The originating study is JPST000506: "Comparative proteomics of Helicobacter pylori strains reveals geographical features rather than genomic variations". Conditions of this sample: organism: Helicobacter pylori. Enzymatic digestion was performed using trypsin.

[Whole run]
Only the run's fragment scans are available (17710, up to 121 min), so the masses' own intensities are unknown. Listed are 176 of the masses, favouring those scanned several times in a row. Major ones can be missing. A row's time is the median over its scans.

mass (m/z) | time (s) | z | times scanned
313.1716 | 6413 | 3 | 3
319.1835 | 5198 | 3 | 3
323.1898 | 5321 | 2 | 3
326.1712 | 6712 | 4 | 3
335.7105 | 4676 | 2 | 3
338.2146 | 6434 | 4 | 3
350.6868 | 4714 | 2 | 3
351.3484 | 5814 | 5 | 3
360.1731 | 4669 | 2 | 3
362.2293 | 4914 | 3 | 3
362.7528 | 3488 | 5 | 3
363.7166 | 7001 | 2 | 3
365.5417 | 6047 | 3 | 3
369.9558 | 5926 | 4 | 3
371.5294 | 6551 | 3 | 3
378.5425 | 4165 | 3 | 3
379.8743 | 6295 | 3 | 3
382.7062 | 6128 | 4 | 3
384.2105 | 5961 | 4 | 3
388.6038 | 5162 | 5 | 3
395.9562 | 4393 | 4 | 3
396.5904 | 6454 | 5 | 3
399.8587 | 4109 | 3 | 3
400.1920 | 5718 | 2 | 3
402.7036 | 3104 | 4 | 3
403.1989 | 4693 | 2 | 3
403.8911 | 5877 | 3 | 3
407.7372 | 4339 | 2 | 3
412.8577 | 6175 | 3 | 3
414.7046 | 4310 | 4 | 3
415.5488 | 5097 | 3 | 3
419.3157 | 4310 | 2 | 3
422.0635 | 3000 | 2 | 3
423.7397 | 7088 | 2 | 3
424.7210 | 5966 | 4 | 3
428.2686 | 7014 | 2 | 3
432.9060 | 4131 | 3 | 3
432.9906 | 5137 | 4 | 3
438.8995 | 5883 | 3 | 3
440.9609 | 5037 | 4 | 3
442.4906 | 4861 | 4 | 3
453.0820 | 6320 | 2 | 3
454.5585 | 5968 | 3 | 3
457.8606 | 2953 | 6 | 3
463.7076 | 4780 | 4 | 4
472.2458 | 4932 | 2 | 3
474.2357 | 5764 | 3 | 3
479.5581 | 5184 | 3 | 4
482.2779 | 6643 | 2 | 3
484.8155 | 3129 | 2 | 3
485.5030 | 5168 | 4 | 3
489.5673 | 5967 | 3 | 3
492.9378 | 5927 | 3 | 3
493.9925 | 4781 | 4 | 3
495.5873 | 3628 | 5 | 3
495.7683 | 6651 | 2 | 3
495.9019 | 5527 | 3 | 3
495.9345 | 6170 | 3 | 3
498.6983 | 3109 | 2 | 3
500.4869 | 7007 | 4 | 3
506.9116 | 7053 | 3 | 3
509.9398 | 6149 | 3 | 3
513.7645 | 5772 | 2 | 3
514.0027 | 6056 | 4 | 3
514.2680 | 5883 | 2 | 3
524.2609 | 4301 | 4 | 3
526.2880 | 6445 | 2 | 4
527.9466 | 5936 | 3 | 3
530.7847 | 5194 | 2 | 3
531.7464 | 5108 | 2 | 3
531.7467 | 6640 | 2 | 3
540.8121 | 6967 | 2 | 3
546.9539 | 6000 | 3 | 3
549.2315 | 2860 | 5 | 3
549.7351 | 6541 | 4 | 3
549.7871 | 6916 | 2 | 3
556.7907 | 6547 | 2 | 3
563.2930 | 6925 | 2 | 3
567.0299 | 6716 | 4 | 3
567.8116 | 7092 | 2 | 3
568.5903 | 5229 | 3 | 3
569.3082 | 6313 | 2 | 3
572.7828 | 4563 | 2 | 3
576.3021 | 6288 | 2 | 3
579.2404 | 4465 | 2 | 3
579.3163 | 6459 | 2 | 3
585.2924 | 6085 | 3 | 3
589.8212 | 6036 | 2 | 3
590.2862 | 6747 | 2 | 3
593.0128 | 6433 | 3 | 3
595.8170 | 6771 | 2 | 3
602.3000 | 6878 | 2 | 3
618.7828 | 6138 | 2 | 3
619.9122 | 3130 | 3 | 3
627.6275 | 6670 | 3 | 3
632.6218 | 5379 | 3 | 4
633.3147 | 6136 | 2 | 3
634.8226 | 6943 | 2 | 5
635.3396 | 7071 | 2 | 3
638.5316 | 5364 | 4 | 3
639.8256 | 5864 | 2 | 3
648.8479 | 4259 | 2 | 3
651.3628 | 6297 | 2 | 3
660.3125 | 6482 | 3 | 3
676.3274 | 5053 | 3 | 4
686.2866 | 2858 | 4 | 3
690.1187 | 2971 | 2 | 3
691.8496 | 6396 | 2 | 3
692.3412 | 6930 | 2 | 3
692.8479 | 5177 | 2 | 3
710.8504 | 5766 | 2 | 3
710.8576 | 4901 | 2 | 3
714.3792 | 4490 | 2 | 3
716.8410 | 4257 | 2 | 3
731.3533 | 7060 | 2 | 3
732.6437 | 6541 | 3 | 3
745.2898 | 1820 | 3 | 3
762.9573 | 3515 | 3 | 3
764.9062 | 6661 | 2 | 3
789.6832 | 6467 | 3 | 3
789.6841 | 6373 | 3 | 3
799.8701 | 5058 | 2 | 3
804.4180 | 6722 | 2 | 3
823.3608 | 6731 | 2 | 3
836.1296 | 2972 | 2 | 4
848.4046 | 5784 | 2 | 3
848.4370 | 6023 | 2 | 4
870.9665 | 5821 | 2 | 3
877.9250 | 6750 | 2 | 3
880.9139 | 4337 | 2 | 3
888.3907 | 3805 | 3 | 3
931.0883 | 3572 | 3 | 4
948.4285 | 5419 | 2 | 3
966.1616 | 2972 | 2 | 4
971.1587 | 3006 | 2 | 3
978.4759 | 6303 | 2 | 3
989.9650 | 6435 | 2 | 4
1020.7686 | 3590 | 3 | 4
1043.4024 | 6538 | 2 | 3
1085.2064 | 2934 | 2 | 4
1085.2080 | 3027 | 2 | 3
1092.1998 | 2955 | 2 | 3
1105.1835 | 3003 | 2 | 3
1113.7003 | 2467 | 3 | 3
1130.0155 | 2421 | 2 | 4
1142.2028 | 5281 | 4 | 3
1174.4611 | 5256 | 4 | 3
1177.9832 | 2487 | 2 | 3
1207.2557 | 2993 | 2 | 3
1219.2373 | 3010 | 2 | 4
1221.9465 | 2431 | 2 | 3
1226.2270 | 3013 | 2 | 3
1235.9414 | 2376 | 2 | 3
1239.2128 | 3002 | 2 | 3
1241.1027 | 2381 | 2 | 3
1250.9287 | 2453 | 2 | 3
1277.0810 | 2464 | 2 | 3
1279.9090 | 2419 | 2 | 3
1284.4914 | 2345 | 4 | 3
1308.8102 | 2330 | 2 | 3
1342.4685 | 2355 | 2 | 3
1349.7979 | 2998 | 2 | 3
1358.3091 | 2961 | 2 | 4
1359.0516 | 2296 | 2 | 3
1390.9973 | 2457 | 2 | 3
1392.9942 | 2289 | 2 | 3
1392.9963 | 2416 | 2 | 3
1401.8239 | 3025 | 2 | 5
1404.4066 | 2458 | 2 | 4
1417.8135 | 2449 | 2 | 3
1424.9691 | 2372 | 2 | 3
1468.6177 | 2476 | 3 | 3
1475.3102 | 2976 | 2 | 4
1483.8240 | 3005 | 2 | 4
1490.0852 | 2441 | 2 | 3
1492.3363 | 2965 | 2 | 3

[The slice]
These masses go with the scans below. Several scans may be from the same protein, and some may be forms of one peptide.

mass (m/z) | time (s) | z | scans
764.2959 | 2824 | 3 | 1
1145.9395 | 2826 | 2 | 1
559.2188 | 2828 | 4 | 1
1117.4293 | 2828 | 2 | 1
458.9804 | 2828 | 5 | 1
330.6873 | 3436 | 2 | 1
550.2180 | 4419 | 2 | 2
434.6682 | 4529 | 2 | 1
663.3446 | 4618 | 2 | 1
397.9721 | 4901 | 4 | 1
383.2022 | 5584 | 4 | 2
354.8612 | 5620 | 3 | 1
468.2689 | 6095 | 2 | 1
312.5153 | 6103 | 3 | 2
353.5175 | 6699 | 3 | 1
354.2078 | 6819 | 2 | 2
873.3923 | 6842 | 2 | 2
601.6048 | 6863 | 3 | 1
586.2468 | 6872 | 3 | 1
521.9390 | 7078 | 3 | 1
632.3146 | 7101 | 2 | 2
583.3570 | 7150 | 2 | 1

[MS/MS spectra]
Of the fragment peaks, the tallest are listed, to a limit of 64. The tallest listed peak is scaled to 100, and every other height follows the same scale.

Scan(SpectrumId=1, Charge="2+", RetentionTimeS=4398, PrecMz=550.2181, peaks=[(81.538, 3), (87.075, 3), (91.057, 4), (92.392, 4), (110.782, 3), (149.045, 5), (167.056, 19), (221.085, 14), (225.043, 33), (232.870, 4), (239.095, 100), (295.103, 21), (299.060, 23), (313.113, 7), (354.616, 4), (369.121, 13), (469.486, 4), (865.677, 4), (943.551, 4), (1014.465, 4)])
Leading candidate: no reliable match

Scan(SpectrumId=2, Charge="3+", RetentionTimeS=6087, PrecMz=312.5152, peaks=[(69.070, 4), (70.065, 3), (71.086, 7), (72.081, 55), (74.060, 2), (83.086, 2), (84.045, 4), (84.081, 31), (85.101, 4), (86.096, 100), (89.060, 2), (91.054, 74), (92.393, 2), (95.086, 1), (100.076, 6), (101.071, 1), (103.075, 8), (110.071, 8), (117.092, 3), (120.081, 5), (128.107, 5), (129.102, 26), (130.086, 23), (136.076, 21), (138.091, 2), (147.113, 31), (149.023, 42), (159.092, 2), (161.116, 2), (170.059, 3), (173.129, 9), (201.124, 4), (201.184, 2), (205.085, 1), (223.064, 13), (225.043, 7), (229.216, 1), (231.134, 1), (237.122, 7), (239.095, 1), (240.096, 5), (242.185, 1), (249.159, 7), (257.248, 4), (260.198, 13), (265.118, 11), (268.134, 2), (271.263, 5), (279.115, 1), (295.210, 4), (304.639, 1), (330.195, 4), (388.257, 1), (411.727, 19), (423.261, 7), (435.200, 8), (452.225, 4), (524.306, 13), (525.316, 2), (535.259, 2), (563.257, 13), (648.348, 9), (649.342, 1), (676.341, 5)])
Leading candidate: LYRDQLK, good, 95%
Annotated peaks:
y_1^2 74.060
Imm-Q-NH3 84.045
Imm-K-NH3 84.081
Imm-L/I 86.096
Imm-Q 101.071
y_1-H2O 129.102
y_1-NH3 130.086
Imm-Y 136.076
y_1 147.113
y_2-H2O 242.185
a_2 249.159
y_2 260.198
y_5^2 330.195
y_3 388.257
y_6^2 411.727
int(YRD) 435.200
int(YRDQ) 563.257
a_5 648.348
b_5 676.341

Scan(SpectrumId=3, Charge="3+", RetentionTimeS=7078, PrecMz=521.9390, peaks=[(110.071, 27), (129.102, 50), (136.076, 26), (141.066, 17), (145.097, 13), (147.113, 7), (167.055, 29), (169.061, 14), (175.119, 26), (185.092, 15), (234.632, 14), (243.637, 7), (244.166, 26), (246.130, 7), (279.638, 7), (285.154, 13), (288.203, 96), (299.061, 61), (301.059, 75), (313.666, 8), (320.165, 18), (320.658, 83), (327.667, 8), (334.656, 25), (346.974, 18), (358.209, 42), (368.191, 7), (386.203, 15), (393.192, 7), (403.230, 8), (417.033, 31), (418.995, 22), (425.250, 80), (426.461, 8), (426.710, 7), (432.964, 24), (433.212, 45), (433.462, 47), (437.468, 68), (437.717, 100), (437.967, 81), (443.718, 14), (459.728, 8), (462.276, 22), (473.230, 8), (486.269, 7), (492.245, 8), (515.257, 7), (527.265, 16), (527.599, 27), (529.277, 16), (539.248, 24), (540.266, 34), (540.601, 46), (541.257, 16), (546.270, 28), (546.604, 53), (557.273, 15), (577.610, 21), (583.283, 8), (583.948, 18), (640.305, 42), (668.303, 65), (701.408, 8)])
Leading candidate: ATKVDGIYDKDPNK, tentative, 60% / anything else, tentative, 40%
Annotated peaks:
y_1-H2O 129.102
Imm-Y 136.076
a_2 145.097
y_1 147.113
y_3 358.209
y_4 473.230

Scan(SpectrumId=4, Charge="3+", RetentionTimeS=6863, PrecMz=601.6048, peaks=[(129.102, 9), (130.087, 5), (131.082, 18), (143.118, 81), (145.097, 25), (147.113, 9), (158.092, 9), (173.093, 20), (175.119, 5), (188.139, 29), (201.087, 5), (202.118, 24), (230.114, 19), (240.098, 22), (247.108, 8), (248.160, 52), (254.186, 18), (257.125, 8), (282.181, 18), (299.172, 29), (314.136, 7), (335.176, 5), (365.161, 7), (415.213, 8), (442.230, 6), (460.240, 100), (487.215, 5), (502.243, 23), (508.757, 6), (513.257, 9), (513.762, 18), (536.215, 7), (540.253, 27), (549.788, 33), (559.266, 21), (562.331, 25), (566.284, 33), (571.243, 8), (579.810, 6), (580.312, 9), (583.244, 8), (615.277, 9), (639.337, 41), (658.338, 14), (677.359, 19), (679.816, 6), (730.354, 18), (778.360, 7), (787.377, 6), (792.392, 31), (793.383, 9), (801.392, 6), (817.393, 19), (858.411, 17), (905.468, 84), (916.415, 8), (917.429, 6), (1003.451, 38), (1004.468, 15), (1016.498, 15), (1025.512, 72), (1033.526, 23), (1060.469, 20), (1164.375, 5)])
Leading candidate: [+57.0215]-TAEQQNASDAEVSHMK, speculative, 30% / TAE[+57.0215]QQNASDAEVSHMK, speculative, 5% / anything else, fair, 65%
Annotated peaks (first sequence):
y_1-H2O 129.102
y_1-NH3 130.087
a_1 131.082
y_1 147.113
a_2 202.118
b_2 230.114
y_3 415.213
b_4 487.215
y_4 502.243
b_5 615.277
y_6 730.354
y_7 801.392
y_8 916.415
y_9 1003.451

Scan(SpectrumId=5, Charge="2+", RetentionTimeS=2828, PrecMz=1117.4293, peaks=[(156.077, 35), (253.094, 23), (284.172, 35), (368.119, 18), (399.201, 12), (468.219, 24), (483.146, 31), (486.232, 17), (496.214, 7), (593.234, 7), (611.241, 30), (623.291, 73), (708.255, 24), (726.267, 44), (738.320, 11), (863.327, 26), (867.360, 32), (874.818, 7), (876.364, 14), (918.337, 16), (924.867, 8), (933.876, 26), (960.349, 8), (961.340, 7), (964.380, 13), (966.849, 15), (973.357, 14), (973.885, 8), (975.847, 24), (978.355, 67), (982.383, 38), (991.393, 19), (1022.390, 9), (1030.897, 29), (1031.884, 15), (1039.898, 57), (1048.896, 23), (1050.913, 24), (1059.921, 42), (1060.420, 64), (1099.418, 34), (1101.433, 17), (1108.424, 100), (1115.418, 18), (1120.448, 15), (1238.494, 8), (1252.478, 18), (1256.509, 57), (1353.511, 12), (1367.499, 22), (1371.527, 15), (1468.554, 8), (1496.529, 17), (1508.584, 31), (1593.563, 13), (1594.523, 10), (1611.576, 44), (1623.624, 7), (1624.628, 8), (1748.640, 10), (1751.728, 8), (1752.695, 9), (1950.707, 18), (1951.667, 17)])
Leading candidate: DHDDKDHDHHDEDHSDKH, firm, 99%
Annotated peaks:
y_1 156.077
b_2 253.094
y_2 284.172
b_3 368.119
y_3 399.201
y_4-H2O 468.219
b_4 483.146
y_4 486.232
int(HDDK) 496.214
b_5-H2O 593.234
b_5 611.241
y_5 623.291
b_6-H2O 708.255
b_6 726.267
y_6 738.320
b_7 863.327
y_7 867.360
b_14^2 874.818
y_14^2 876.364
b_15^2 918.337
y_15-H2O^2 924.867
y_15^2 933.876
b_8-H2O 960.349
b_8-NH3 961.340
y_8-H2O 964.380
b_16-H2O^2 966.849
b_16^2 975.847
b_8 978.355
y_8 982.383
y_16^2 991.393
b_17-H2O^2 1030.897
b_17^2 1039.898
y_17-H2O^2 1050.913
y_17^2 1059.921
y_17^2 iso1 1060.420
y_9-H2O 1101.433
parent-H2O^2 1108.424
b_9 1115.418
y_10-H2O 1238.494
b_10 1252.478
y_10 1256.509
y_11-H2O 1353.511
b_11 1367.499
y_11 1371.527
a_12 1468.554
b_12 1496.529
y_12 1508.584
b_13-H2O 1593.563
b_13-NH3 1594.523
b_13 1611.576
y_13 1623.624
y_13 iso1 1624.628
b_14 1748.640
y_14 1751.728
b_16 1950.707

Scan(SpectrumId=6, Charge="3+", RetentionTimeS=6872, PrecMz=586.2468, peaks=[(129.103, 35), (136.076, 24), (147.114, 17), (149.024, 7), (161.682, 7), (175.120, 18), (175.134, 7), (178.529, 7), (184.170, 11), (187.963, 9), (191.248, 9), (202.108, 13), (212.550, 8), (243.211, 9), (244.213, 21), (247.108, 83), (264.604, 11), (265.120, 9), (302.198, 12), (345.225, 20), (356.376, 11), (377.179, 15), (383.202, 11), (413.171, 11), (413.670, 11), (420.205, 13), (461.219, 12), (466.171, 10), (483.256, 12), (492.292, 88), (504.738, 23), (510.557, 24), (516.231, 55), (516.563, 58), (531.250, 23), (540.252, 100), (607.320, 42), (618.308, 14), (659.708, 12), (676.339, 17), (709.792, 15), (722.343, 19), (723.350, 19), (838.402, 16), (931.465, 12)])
Leading candidate: unknown

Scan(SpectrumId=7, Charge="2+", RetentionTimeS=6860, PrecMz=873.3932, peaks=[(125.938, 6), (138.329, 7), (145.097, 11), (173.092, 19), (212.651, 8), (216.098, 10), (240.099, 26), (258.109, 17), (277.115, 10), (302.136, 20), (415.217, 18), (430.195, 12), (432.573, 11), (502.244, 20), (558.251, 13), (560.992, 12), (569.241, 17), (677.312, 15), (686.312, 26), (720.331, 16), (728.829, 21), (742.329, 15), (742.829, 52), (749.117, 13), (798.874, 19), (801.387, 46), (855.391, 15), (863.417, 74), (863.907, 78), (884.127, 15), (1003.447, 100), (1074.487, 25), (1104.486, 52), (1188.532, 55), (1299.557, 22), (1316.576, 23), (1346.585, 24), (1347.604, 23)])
Leading candidate: TAEQQNASDAEVSHMK, firm, 99%
Annotated peaks:
a_2 145.097
b_2 173.092
b_3 302.136
y_3 415.217
b_4 430.195
y_4 502.244
b_5 558.251
y_7 801.387
y_9 1003.447
y_10 1074.487
y_11 1188.532
y_12-NH3 1299.557
y_12 1316.576

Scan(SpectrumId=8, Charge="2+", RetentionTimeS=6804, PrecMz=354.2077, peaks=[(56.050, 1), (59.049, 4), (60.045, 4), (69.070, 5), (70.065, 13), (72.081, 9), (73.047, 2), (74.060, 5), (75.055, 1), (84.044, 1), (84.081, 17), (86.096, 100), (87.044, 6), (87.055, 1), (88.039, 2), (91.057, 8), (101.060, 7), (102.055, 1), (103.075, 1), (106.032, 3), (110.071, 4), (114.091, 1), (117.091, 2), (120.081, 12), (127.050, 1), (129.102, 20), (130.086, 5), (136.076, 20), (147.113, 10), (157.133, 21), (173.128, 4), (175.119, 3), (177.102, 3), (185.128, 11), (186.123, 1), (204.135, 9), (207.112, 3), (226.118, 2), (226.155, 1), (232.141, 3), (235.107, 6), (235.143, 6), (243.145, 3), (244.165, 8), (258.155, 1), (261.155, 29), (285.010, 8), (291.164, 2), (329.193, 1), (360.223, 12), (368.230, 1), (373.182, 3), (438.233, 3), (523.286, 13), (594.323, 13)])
Leading candidate: IAYVGGK, firm, 99%
Annotated peaks:
Imm-V 72.081
Imm-K-NH3 84.081
Imm-L/I 86.096
y_1-H2O 129.102
y_1-NH3 130.086
Imm-Y 136.076
y_1 147.113
a_2 157.133
b_2 185.128
y_2-H2O 186.123
y_2 204.135
int(AY-CO) 207.112
int(AY) 235.107
y_3-H2O 243.145
y_3 261.155
y_4 360.223
y_5 523.286
y_6 594.323

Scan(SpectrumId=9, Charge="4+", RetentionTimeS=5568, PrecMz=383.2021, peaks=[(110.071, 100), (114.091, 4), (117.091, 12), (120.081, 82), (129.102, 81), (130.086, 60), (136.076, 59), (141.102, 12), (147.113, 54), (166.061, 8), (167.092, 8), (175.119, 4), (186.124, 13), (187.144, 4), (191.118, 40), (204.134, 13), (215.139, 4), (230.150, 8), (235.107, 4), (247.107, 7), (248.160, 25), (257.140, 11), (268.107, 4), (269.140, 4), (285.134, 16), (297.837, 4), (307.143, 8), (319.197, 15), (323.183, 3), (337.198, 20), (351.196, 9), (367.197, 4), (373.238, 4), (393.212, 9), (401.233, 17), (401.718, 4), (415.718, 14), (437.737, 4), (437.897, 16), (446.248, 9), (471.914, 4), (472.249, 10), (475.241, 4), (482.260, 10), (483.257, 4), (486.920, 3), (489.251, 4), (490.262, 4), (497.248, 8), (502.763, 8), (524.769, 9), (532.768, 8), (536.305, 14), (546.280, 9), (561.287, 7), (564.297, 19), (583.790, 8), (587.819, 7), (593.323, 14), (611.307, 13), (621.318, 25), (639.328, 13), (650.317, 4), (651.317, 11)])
Leading candidate: AFHKQLH[+57.0215]EYATK, speculative, 35% / [+57.0215]-AFHKQLHEYATK, speculative, 10% / AFH[+57.0215]KQLHEYATK, speculative, 10% / AFHK[+57.0215]QLHEYATK, speculative, 10% / anything else, speculative, 35%
Annotated peaks (first sequence):
Imm-H 110.071
Imm-F 120.081
y_1-H2O 129.102
y_1-NH3 130.086
Imm-Y 136.076
y_1 147.113
a_2 191.118
y_2-H2O 230.150
int(YA) 235.107
y_2 248.160
int(FH-CO) 257.140
int(FH) 285.134
y_3 319.197
y_10^3 437.897
y_4 482.260
y_11^3 486.920
b_8^2 524.769
y_9^2 587.819
y_5 611.307

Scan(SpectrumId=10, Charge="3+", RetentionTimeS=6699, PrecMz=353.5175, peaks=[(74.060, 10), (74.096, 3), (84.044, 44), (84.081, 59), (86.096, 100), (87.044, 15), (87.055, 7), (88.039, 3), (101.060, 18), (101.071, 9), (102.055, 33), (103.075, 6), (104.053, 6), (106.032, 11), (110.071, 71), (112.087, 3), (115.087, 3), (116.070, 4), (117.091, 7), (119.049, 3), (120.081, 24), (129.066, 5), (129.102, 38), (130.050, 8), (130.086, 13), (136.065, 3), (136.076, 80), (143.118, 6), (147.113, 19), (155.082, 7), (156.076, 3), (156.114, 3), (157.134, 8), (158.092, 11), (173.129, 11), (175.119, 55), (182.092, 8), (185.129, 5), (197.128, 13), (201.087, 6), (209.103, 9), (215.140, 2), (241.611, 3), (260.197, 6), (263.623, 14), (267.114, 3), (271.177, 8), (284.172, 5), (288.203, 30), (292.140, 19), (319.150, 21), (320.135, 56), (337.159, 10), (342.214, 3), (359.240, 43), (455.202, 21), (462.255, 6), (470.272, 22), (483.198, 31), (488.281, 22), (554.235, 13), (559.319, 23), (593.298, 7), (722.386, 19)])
Leading candidate: QAHYAEALR, firm, 99%
Annotated peaks:
Imm-E-H2O 84.044
Imm-L/I 86.096
a_1 101.071
Imm-E 102.055
Imm-H 110.071
Imm-R-NH3 112.087
Imm-Y 136.076
int(AL-CO) 157.134
y_1-NH3 158.092
y_1 175.119
b_2-H2O 182.092
int(AL) 185.129
int(AE) 201.087
int(AH) 209.103
b_4-H2O^2 241.611
y_2-NH3 271.177
y_2 288.203
b_3-H2O 319.150
b_3-NH3 320.135
b_3 337.159
y_3-NH3 342.214
y_3 359.240
y_4-H2O 470.272
b_4-NH3 483.198
y_4 488.281
b_5-NH3 554.235
y_5 559.319
y_6 722.386

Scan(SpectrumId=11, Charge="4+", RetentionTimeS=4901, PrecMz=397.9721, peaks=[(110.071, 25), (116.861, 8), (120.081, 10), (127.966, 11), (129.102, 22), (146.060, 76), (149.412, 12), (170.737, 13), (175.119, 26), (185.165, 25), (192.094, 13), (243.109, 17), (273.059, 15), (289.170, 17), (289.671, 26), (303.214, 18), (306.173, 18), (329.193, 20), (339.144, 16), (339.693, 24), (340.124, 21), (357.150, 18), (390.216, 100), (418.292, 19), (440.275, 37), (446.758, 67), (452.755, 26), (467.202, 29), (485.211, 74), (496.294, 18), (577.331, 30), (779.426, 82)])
Leading candidate: QNNQIVITTHHKR, firm, 99%
Annotated peaks:
Imm-H 110.071
y_1 175.119
b_2 243.109
y_4^2 289.170
y_2 303.214
b_3-H2O 339.144
y_5^2 339.693
b_3-NH3 340.124
b_3 357.150
y_6^2 390.216
y_3 440.275
y_7^2 446.758
b_4-H2O 467.202
b_4 485.211
y_8^2 496.294
y_4 577.331
y_6 779.426

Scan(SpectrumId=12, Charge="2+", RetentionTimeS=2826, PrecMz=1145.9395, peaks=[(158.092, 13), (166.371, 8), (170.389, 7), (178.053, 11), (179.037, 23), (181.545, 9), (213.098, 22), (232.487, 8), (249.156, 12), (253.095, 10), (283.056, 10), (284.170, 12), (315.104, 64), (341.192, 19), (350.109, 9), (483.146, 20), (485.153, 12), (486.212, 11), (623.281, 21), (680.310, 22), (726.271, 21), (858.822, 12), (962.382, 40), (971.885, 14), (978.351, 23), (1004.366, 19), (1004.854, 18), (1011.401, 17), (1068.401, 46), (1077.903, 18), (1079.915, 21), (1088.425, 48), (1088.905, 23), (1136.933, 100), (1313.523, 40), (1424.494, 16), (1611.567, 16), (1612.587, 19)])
Compared with scan 5, this peptide measures about 57.02 Da heavier. Recurring here: that scan's b_2, b_4, b_6, b_8 and b_13. Moved by the same mass, divided by the ion's charge: scan 5's y_1 to 213.098, y_2 to 341.192, y_5 to 680.310, y_10 to 1313.523, y_15^2 to 962.382.
Leading candidate: DHDDKDHDHHDEDHSDKH[+57.0215], tentative, 60% / DHDDKDHDHHDEDH[+57.0215]SDKH, speculative, 10% / anything else, speculative, 30%
Annotated peaks (first sequence):
y_1 213.098
b_2 253.095
y_2 341.192
b_3-H2O 350.109
b_4 483.146
y_5 680.310
b_6 726.271
y_15^2 962.382
b_8 978.351
y_17-NH3^2 1079.915
y_17^2 1088.425
parent-H2O^2 1136.933
y_10 1313.523
b_13 1611.567

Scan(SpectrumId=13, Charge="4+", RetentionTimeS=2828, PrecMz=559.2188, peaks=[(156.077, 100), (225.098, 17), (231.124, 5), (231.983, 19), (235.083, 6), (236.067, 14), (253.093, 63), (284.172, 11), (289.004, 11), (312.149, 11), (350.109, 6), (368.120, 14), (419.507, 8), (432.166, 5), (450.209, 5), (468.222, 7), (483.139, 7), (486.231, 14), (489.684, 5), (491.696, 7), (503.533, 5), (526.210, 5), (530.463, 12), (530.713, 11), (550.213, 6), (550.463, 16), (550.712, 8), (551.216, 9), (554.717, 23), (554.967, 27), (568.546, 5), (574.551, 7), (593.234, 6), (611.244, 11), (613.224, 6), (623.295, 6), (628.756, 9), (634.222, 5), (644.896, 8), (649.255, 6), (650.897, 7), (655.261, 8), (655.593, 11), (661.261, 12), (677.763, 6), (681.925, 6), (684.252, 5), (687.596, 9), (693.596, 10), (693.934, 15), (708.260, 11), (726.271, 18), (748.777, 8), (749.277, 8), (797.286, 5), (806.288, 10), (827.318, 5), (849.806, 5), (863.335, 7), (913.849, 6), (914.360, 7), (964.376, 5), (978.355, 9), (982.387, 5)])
Same neutral mass as scan 5, at another charge and at about the same time. The peaks in common include scan 5's b_6, b_7, b_8, y_1, y_2, y_4, y_5 and y_8.
Leading candidate: DHDDKDHDHHDEDHSDKH, firm, 99%
Annotated peaks:
y_1 156.077
a_2 225.098
b_2-H2O 235.083
b_2 253.093
y_2 284.172
y_5^2 312.149
b_3-H2O 350.109
b_3 368.120
y_10^3 419.507
b_7^2 432.166
y_4-H2O 468.222
y_4 486.231
b_8^2 489.684
y_8^2 491.696
y_12^3 503.533
y_17^4 530.463
y_17^4 iso1 530.713
y_9-H2O^2 551.216
parent-H2O^4 554.717
parent-NH3^4 554.967
b_5-H2O 593.234
b_5 611.244
y_5 623.295
y_10^2 628.756
b_16^3 650.897
y_16^3 661.261
b_11^2 684.252
b_17^3 693.596
b_17^3 iso1 693.934
b_6-H2O 708.260
b_6 726.271
b_12^2 748.777
b_12^2 iso1 749.277
b_13-H2O^2 797.286
b_13^2 806.288
b_7 863.335
y_8-H2O 964.376
b_8 978.355
y_8 982.387

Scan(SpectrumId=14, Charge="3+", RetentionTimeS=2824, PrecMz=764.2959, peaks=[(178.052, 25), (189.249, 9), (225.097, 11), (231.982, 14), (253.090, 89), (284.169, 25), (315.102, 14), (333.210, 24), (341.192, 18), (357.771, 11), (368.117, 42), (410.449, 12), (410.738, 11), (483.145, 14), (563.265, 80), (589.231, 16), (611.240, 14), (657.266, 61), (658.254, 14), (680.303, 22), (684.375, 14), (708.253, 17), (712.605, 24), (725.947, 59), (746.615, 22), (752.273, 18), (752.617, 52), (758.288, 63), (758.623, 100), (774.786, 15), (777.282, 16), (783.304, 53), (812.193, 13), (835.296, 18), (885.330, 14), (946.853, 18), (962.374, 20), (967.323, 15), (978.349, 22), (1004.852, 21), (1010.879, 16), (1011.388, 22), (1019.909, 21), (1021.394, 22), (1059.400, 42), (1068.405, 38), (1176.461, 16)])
Leading candidate: DHDDKDHDHHDEDHSDKH[+57.0215], speculative, 25% / DHDDKDHDHHDEDH[+57.0215]SDKH, speculative, 25% / DHDDKDHDHHDEDHSDK[+57.0215]H, speculative, 10% / DHDDKDHDHH[+57.0215]DEDHSDKH, speculative, 5% / anything else, speculative, 35%
Annotated peaks (first sequence):
a_2 225.097
b_2 253.090
y_2 341.192
b_3 368.117
b_4 483.145
b_5 611.240
y_10^2 657.266
y_5 680.303
b_6-H2O 708.253
y_17^3 725.947
parent-H2O^3 758.288
parent-NH3^3 758.623
y_12-NH3^2 774.786
y_12^2 783.304
y_15^2 962.374
b_16-NH3^2 967.323
b_8 978.349
y_16-H2O^2 1010.879
y_16-NH3^2 1011.388
y_16^2 1019.909
y_8-H2O 1021.394
y_9 1176.461

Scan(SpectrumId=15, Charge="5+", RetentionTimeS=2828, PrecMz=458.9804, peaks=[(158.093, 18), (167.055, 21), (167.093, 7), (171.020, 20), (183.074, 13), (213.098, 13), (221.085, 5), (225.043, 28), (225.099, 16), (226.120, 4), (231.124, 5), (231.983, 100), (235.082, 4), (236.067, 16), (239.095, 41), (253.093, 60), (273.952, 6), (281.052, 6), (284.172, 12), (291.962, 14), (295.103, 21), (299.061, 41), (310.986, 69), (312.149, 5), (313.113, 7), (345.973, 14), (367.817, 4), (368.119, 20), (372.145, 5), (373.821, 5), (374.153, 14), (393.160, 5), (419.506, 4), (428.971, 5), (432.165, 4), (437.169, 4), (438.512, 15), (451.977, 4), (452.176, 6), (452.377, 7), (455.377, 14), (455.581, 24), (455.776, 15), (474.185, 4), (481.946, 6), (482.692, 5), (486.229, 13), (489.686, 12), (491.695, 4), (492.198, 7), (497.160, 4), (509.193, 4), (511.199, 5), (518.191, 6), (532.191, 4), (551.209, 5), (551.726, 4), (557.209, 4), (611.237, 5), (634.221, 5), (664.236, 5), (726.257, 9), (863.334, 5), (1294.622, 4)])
Leading candidate: none found

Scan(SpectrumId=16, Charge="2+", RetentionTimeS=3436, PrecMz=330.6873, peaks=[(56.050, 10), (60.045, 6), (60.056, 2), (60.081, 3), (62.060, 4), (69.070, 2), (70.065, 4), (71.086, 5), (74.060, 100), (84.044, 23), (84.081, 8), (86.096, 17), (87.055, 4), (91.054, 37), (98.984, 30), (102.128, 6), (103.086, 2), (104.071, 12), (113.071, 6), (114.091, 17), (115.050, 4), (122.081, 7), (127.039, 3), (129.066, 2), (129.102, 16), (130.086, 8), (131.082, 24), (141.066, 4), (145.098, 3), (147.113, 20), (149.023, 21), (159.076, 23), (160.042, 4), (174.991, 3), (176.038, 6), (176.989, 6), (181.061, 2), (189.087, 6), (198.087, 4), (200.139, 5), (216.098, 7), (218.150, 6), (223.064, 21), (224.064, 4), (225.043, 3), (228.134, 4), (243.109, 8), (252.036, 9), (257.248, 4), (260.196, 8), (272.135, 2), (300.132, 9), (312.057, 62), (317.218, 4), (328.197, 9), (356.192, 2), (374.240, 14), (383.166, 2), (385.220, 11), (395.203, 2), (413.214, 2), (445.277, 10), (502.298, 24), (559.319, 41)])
Leading candidate: TGGAGGIK, firm, 99%
Annotated peaks:
a_1 74.060
Imm-K-NH3 84.081
Imm-L/I 86.096
int(GG-CO) 87.055
int(GG) 115.050
int(GA) 129.066
y_1-H2O 129.102
y_1-NH3 130.086
a_2 131.082
b_2-H2O 141.066
y_1 147.113
b_2 159.076
b_3-H2O 198.087
b_3 216.098
int(GGI) 228.134
int(GGAG) 243.109
y_2 260.196
y_3 317.218
y_4 374.240
b_6-H2O 383.166
y_5 445.277
y_6 502.298
y_7 559.319

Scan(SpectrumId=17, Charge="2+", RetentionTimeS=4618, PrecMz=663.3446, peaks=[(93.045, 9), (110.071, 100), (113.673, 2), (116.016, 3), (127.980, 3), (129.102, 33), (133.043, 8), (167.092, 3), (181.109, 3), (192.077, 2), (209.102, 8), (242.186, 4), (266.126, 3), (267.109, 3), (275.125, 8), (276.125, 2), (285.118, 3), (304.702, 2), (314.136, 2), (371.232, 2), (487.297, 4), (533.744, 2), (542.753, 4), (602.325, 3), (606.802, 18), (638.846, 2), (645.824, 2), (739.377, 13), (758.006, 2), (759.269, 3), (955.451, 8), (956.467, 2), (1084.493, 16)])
Leading candidate: IKETDHDQAIR, firm, 99%
Annotated peaks:
Imm-H 110.071
b_2 242.186
b_3 371.232
y_4 487.297
y_9-H2O^2 533.744
y_9^2 542.753
y_5 602.325
y_10^2 606.802
y_6 739.377
y_8 955.451
y_9 1084.493

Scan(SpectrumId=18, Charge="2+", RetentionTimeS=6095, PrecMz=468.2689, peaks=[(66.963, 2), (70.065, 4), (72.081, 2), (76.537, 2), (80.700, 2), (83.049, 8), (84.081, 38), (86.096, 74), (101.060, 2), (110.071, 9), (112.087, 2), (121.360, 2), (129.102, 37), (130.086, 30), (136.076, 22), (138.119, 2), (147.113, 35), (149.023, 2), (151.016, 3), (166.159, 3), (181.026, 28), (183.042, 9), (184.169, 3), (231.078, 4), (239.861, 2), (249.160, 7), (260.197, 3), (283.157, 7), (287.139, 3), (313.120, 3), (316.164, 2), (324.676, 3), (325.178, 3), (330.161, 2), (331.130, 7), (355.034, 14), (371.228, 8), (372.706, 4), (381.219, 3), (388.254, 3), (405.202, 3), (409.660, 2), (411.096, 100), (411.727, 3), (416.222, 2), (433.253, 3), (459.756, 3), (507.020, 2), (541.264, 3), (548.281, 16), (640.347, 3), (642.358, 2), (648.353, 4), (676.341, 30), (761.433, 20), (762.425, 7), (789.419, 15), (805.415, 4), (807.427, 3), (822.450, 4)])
Same neutral mass as scan 2, in a different charge state and at about the same time. The peaks in common include scan 2's b_5, y_1, y_2, y_3 and y_6^2.
Leading candidate: LYRDQLK, good, 95%
Annotated peaks:
Imm-K-NH3 84.081
Imm-L/I 86.096
Imm-R-NH3 112.087
y_1-H2O 129.102
y_1-NH3 130.086
Imm-Y 136.076
y_1 147.113
a_2 249.160
y_2 260.197
b_5-NH3^2 330.161
y_3-NH3 371.228
y_3 388.254
y_6^2 411.727
b_3-NH3 416.222
b_3 433.253
parent-NH3^2 459.756
b_4 548.281
y_5-NH3 642.358
b_5 676.341
a_6 761.433
b_6 789.419
y_6-NH3 805.415
y_6 822.450

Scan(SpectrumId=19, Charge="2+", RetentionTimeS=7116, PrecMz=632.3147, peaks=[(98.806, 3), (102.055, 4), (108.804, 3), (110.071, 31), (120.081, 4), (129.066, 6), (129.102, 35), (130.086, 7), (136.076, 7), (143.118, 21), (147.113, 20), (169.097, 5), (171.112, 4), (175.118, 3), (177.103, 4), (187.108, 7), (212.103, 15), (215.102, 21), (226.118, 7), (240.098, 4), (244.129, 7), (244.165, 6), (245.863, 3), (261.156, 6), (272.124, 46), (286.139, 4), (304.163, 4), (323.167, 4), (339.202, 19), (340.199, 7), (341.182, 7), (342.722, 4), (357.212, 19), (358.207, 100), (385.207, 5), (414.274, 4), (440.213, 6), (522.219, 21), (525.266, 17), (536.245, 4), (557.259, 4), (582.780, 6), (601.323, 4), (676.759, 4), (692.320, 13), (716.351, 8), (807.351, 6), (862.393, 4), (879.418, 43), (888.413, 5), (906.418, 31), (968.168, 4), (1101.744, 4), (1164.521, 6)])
Leading candidate: VDGIYDKDPNK, firm, 99%
Annotated peaks:
y_1-H2O 129.102
y_1-NH3 130.086
Imm-Y 136.076
int(GI-CO) 143.118
y_1 147.113
int(GI) 171.112
a_2 187.108
int(PN) 212.103
b_2 215.102
a_3 244.129
y_2 261.156
b_3 272.124
int(DGI) 286.139
y_3-H2O 340.199
y_3-NH3 341.182
a_4 357.212
y_3 358.207
b_4 385.207
y_7^2 440.213
int(YDKD) 522.219
y_9^2 525.266
y_10^2 582.780
y_5 601.323
y_6 716.351
y_7-NH3 862.393
y_7 879.418
b_8-H2O 888.413
b_8 906.418

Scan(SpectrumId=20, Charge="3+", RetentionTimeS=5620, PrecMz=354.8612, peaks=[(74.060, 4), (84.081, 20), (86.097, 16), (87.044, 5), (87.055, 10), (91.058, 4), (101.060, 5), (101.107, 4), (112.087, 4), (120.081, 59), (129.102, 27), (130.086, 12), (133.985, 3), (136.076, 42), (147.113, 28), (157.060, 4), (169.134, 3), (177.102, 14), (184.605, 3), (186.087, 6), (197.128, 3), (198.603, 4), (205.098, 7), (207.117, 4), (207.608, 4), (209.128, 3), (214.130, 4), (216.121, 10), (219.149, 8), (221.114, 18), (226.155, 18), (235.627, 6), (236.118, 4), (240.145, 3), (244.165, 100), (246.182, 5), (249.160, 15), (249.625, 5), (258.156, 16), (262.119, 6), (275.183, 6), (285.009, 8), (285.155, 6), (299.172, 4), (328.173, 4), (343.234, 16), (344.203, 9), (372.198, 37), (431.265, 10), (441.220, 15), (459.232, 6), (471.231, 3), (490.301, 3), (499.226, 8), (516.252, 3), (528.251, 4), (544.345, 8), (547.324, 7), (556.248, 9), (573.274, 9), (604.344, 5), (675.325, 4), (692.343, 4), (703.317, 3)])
Leading candidate: RTNSGGFVPK, firm, 99%
Annotated peaks:
y_1^2 74.060
Imm-K-NH3 84.081
Imm-N 87.055
Imm-K 101.107
Imm-R-NH3 112.087
Imm-F 120.081
y_1-H2O 129.102
y_1-NH3 130.086
y_1 147.113
int(VP-CO) 169.134
int(GF-CO) 177.102
int(VP) 197.128
int(GF) 205.098
b_4-H2O^2 221.114
y_2-H2O 226.155
b_2-H2O 240.145
y_2 244.165
b_5-H2O^2 249.625
b_2 258.156
int(GGF) 262.119
y_3 343.234
a_3 344.203
b_3 372.198
b_4-H2O 441.220
b_4 459.232
y_4 490.301
b_5-NH3 499.226
b_5 516.252
y_5 547.324
b_6-NH3 556.248
b_6 573.274
y_6 604.344
b_7-NH3 703.317

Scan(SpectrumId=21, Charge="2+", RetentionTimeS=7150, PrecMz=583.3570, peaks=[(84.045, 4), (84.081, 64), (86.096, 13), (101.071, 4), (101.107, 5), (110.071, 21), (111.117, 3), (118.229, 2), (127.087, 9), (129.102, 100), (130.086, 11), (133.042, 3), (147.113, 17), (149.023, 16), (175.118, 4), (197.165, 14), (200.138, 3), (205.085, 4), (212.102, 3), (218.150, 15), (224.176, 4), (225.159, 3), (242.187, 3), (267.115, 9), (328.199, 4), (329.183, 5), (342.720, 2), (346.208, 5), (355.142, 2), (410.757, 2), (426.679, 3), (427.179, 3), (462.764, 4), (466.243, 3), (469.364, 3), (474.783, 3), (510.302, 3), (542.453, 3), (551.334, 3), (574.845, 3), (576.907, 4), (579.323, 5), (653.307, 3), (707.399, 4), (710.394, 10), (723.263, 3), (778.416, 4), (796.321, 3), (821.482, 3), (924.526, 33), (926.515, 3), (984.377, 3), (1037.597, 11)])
Leading candidate: KITLNHLQAK, firm, 99%
Annotated peaks:
Imm-Q-NH3 84.045
Imm-K-NH3 84.081
Imm-L/I 86.096
Imm-Q 101.071
a_1 101.107
Imm-H 110.071
y_1-H2O 129.102
y_1-NH3 130.086
y_1 147.113
y_2-H2O 200.138
y_2 218.150
b_2-H2O 224.176
b_2-NH3 225.159
b_2 242.187
y_3-H2O 328.199
y_3-NH3 329.183
y_3 346.208
b_7^2 410.757
y_8^2 462.764
int(TLNH) 466.243
b_8^2 474.783
b_9^2 510.302
parent-NH3^2 574.845
y_5-NH3 579.323
y_6 710.394
y_8 924.526

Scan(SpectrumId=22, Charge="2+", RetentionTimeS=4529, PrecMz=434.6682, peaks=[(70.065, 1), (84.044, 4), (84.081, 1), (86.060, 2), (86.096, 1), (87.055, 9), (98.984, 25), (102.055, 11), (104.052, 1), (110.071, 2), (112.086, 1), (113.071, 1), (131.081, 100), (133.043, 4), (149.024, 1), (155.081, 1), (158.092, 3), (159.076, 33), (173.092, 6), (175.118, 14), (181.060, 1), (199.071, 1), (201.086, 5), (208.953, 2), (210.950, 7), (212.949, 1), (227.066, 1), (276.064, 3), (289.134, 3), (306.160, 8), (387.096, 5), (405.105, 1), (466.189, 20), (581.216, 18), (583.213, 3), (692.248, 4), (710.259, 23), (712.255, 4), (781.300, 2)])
Leading candidate: no confident match

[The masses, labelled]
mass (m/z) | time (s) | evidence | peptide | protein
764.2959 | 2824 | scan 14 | DHDDKDHDHHDEDHSDKH[+57.0215] (only a guess) | DUF1104 domain-containing protein (A0A7K1P0Q4), if the peptide is right
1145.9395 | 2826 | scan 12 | DHDDKDHDHHDEDHSDKH[+57.0215] (uncertain) | DUF1104 domain-containing protein (A0A7K1P0Q4), if the peptide is right
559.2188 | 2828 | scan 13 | DHDDKDHDHHDEDHSDKH | DUF1104 domain-containing protein (A0A7K1P0Q4)
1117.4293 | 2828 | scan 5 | DHDDKDHDHHDEDHSDKH | DUF1104 domain-containing protein (A0A7K1P0Q4)
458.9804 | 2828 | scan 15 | unknown | -
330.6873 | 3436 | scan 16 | TGGAGGIK | hugZ
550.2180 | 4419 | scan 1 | unknown | -
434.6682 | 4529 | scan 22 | unknown | -
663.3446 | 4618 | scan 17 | IKETDHDQAIR | Neuraminyllactose-binding hemagglutinin (A0AAD1G3T1)
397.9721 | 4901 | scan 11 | QNNQIVITTHHKR | mutS2
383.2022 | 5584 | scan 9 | AFHKQLH[+57.0215]EYATK (only a guess) | DUF1104 domain-containing protein (A0A7K1P0Q4), if the peptide is right
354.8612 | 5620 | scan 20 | RTNSGGFVPK | Neuraminyllactose-binding hemagglutinin (A0AAD1G3T1)
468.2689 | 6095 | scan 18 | LYRDQLK | SurA protein (A0A4Y4XKU2)
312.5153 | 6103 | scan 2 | LYRDQLK | SurA protein (A0A4Y4XKU2)
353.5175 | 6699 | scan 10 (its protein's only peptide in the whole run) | QAHYAEALR | Histidine kinase (A0AAW9KM72) (rests on one peptide)
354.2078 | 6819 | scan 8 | IAYVGGK | a variant or close relative of hugZ
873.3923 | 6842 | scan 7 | TAEQQNASDAEVSHMK | DUF465 domain-containing protein (A0A024C2Q9)
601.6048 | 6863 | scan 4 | [+57.0215]-TAEQQNASDAEVSHMK (only a guess) | DUF465 domain-containing protein (A0A024C2Q9), if the peptide is right
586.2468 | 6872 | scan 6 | unknown | -
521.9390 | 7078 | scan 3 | ATKVDGIYDKDPNK (uncertain) | pyrH, if the peptide is right
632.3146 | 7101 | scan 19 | VDGIYDKDPNK | pyrH
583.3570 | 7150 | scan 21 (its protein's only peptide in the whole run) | KITLNHLQAK | panB (rests on one peptide)

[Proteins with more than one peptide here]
- Scans 8 and 16: 2 peptides of Heme oxygenase HugZ (hugZ, O25087) or of its close relatives.
- Scans 17 and 20: 2 peptides of Neuraminyllactose-binding hemagglutinin (HPATCC43504_01196, A0AAD1G3T1). These scans cover residues 187-196 and 202-212 of its 249 residues.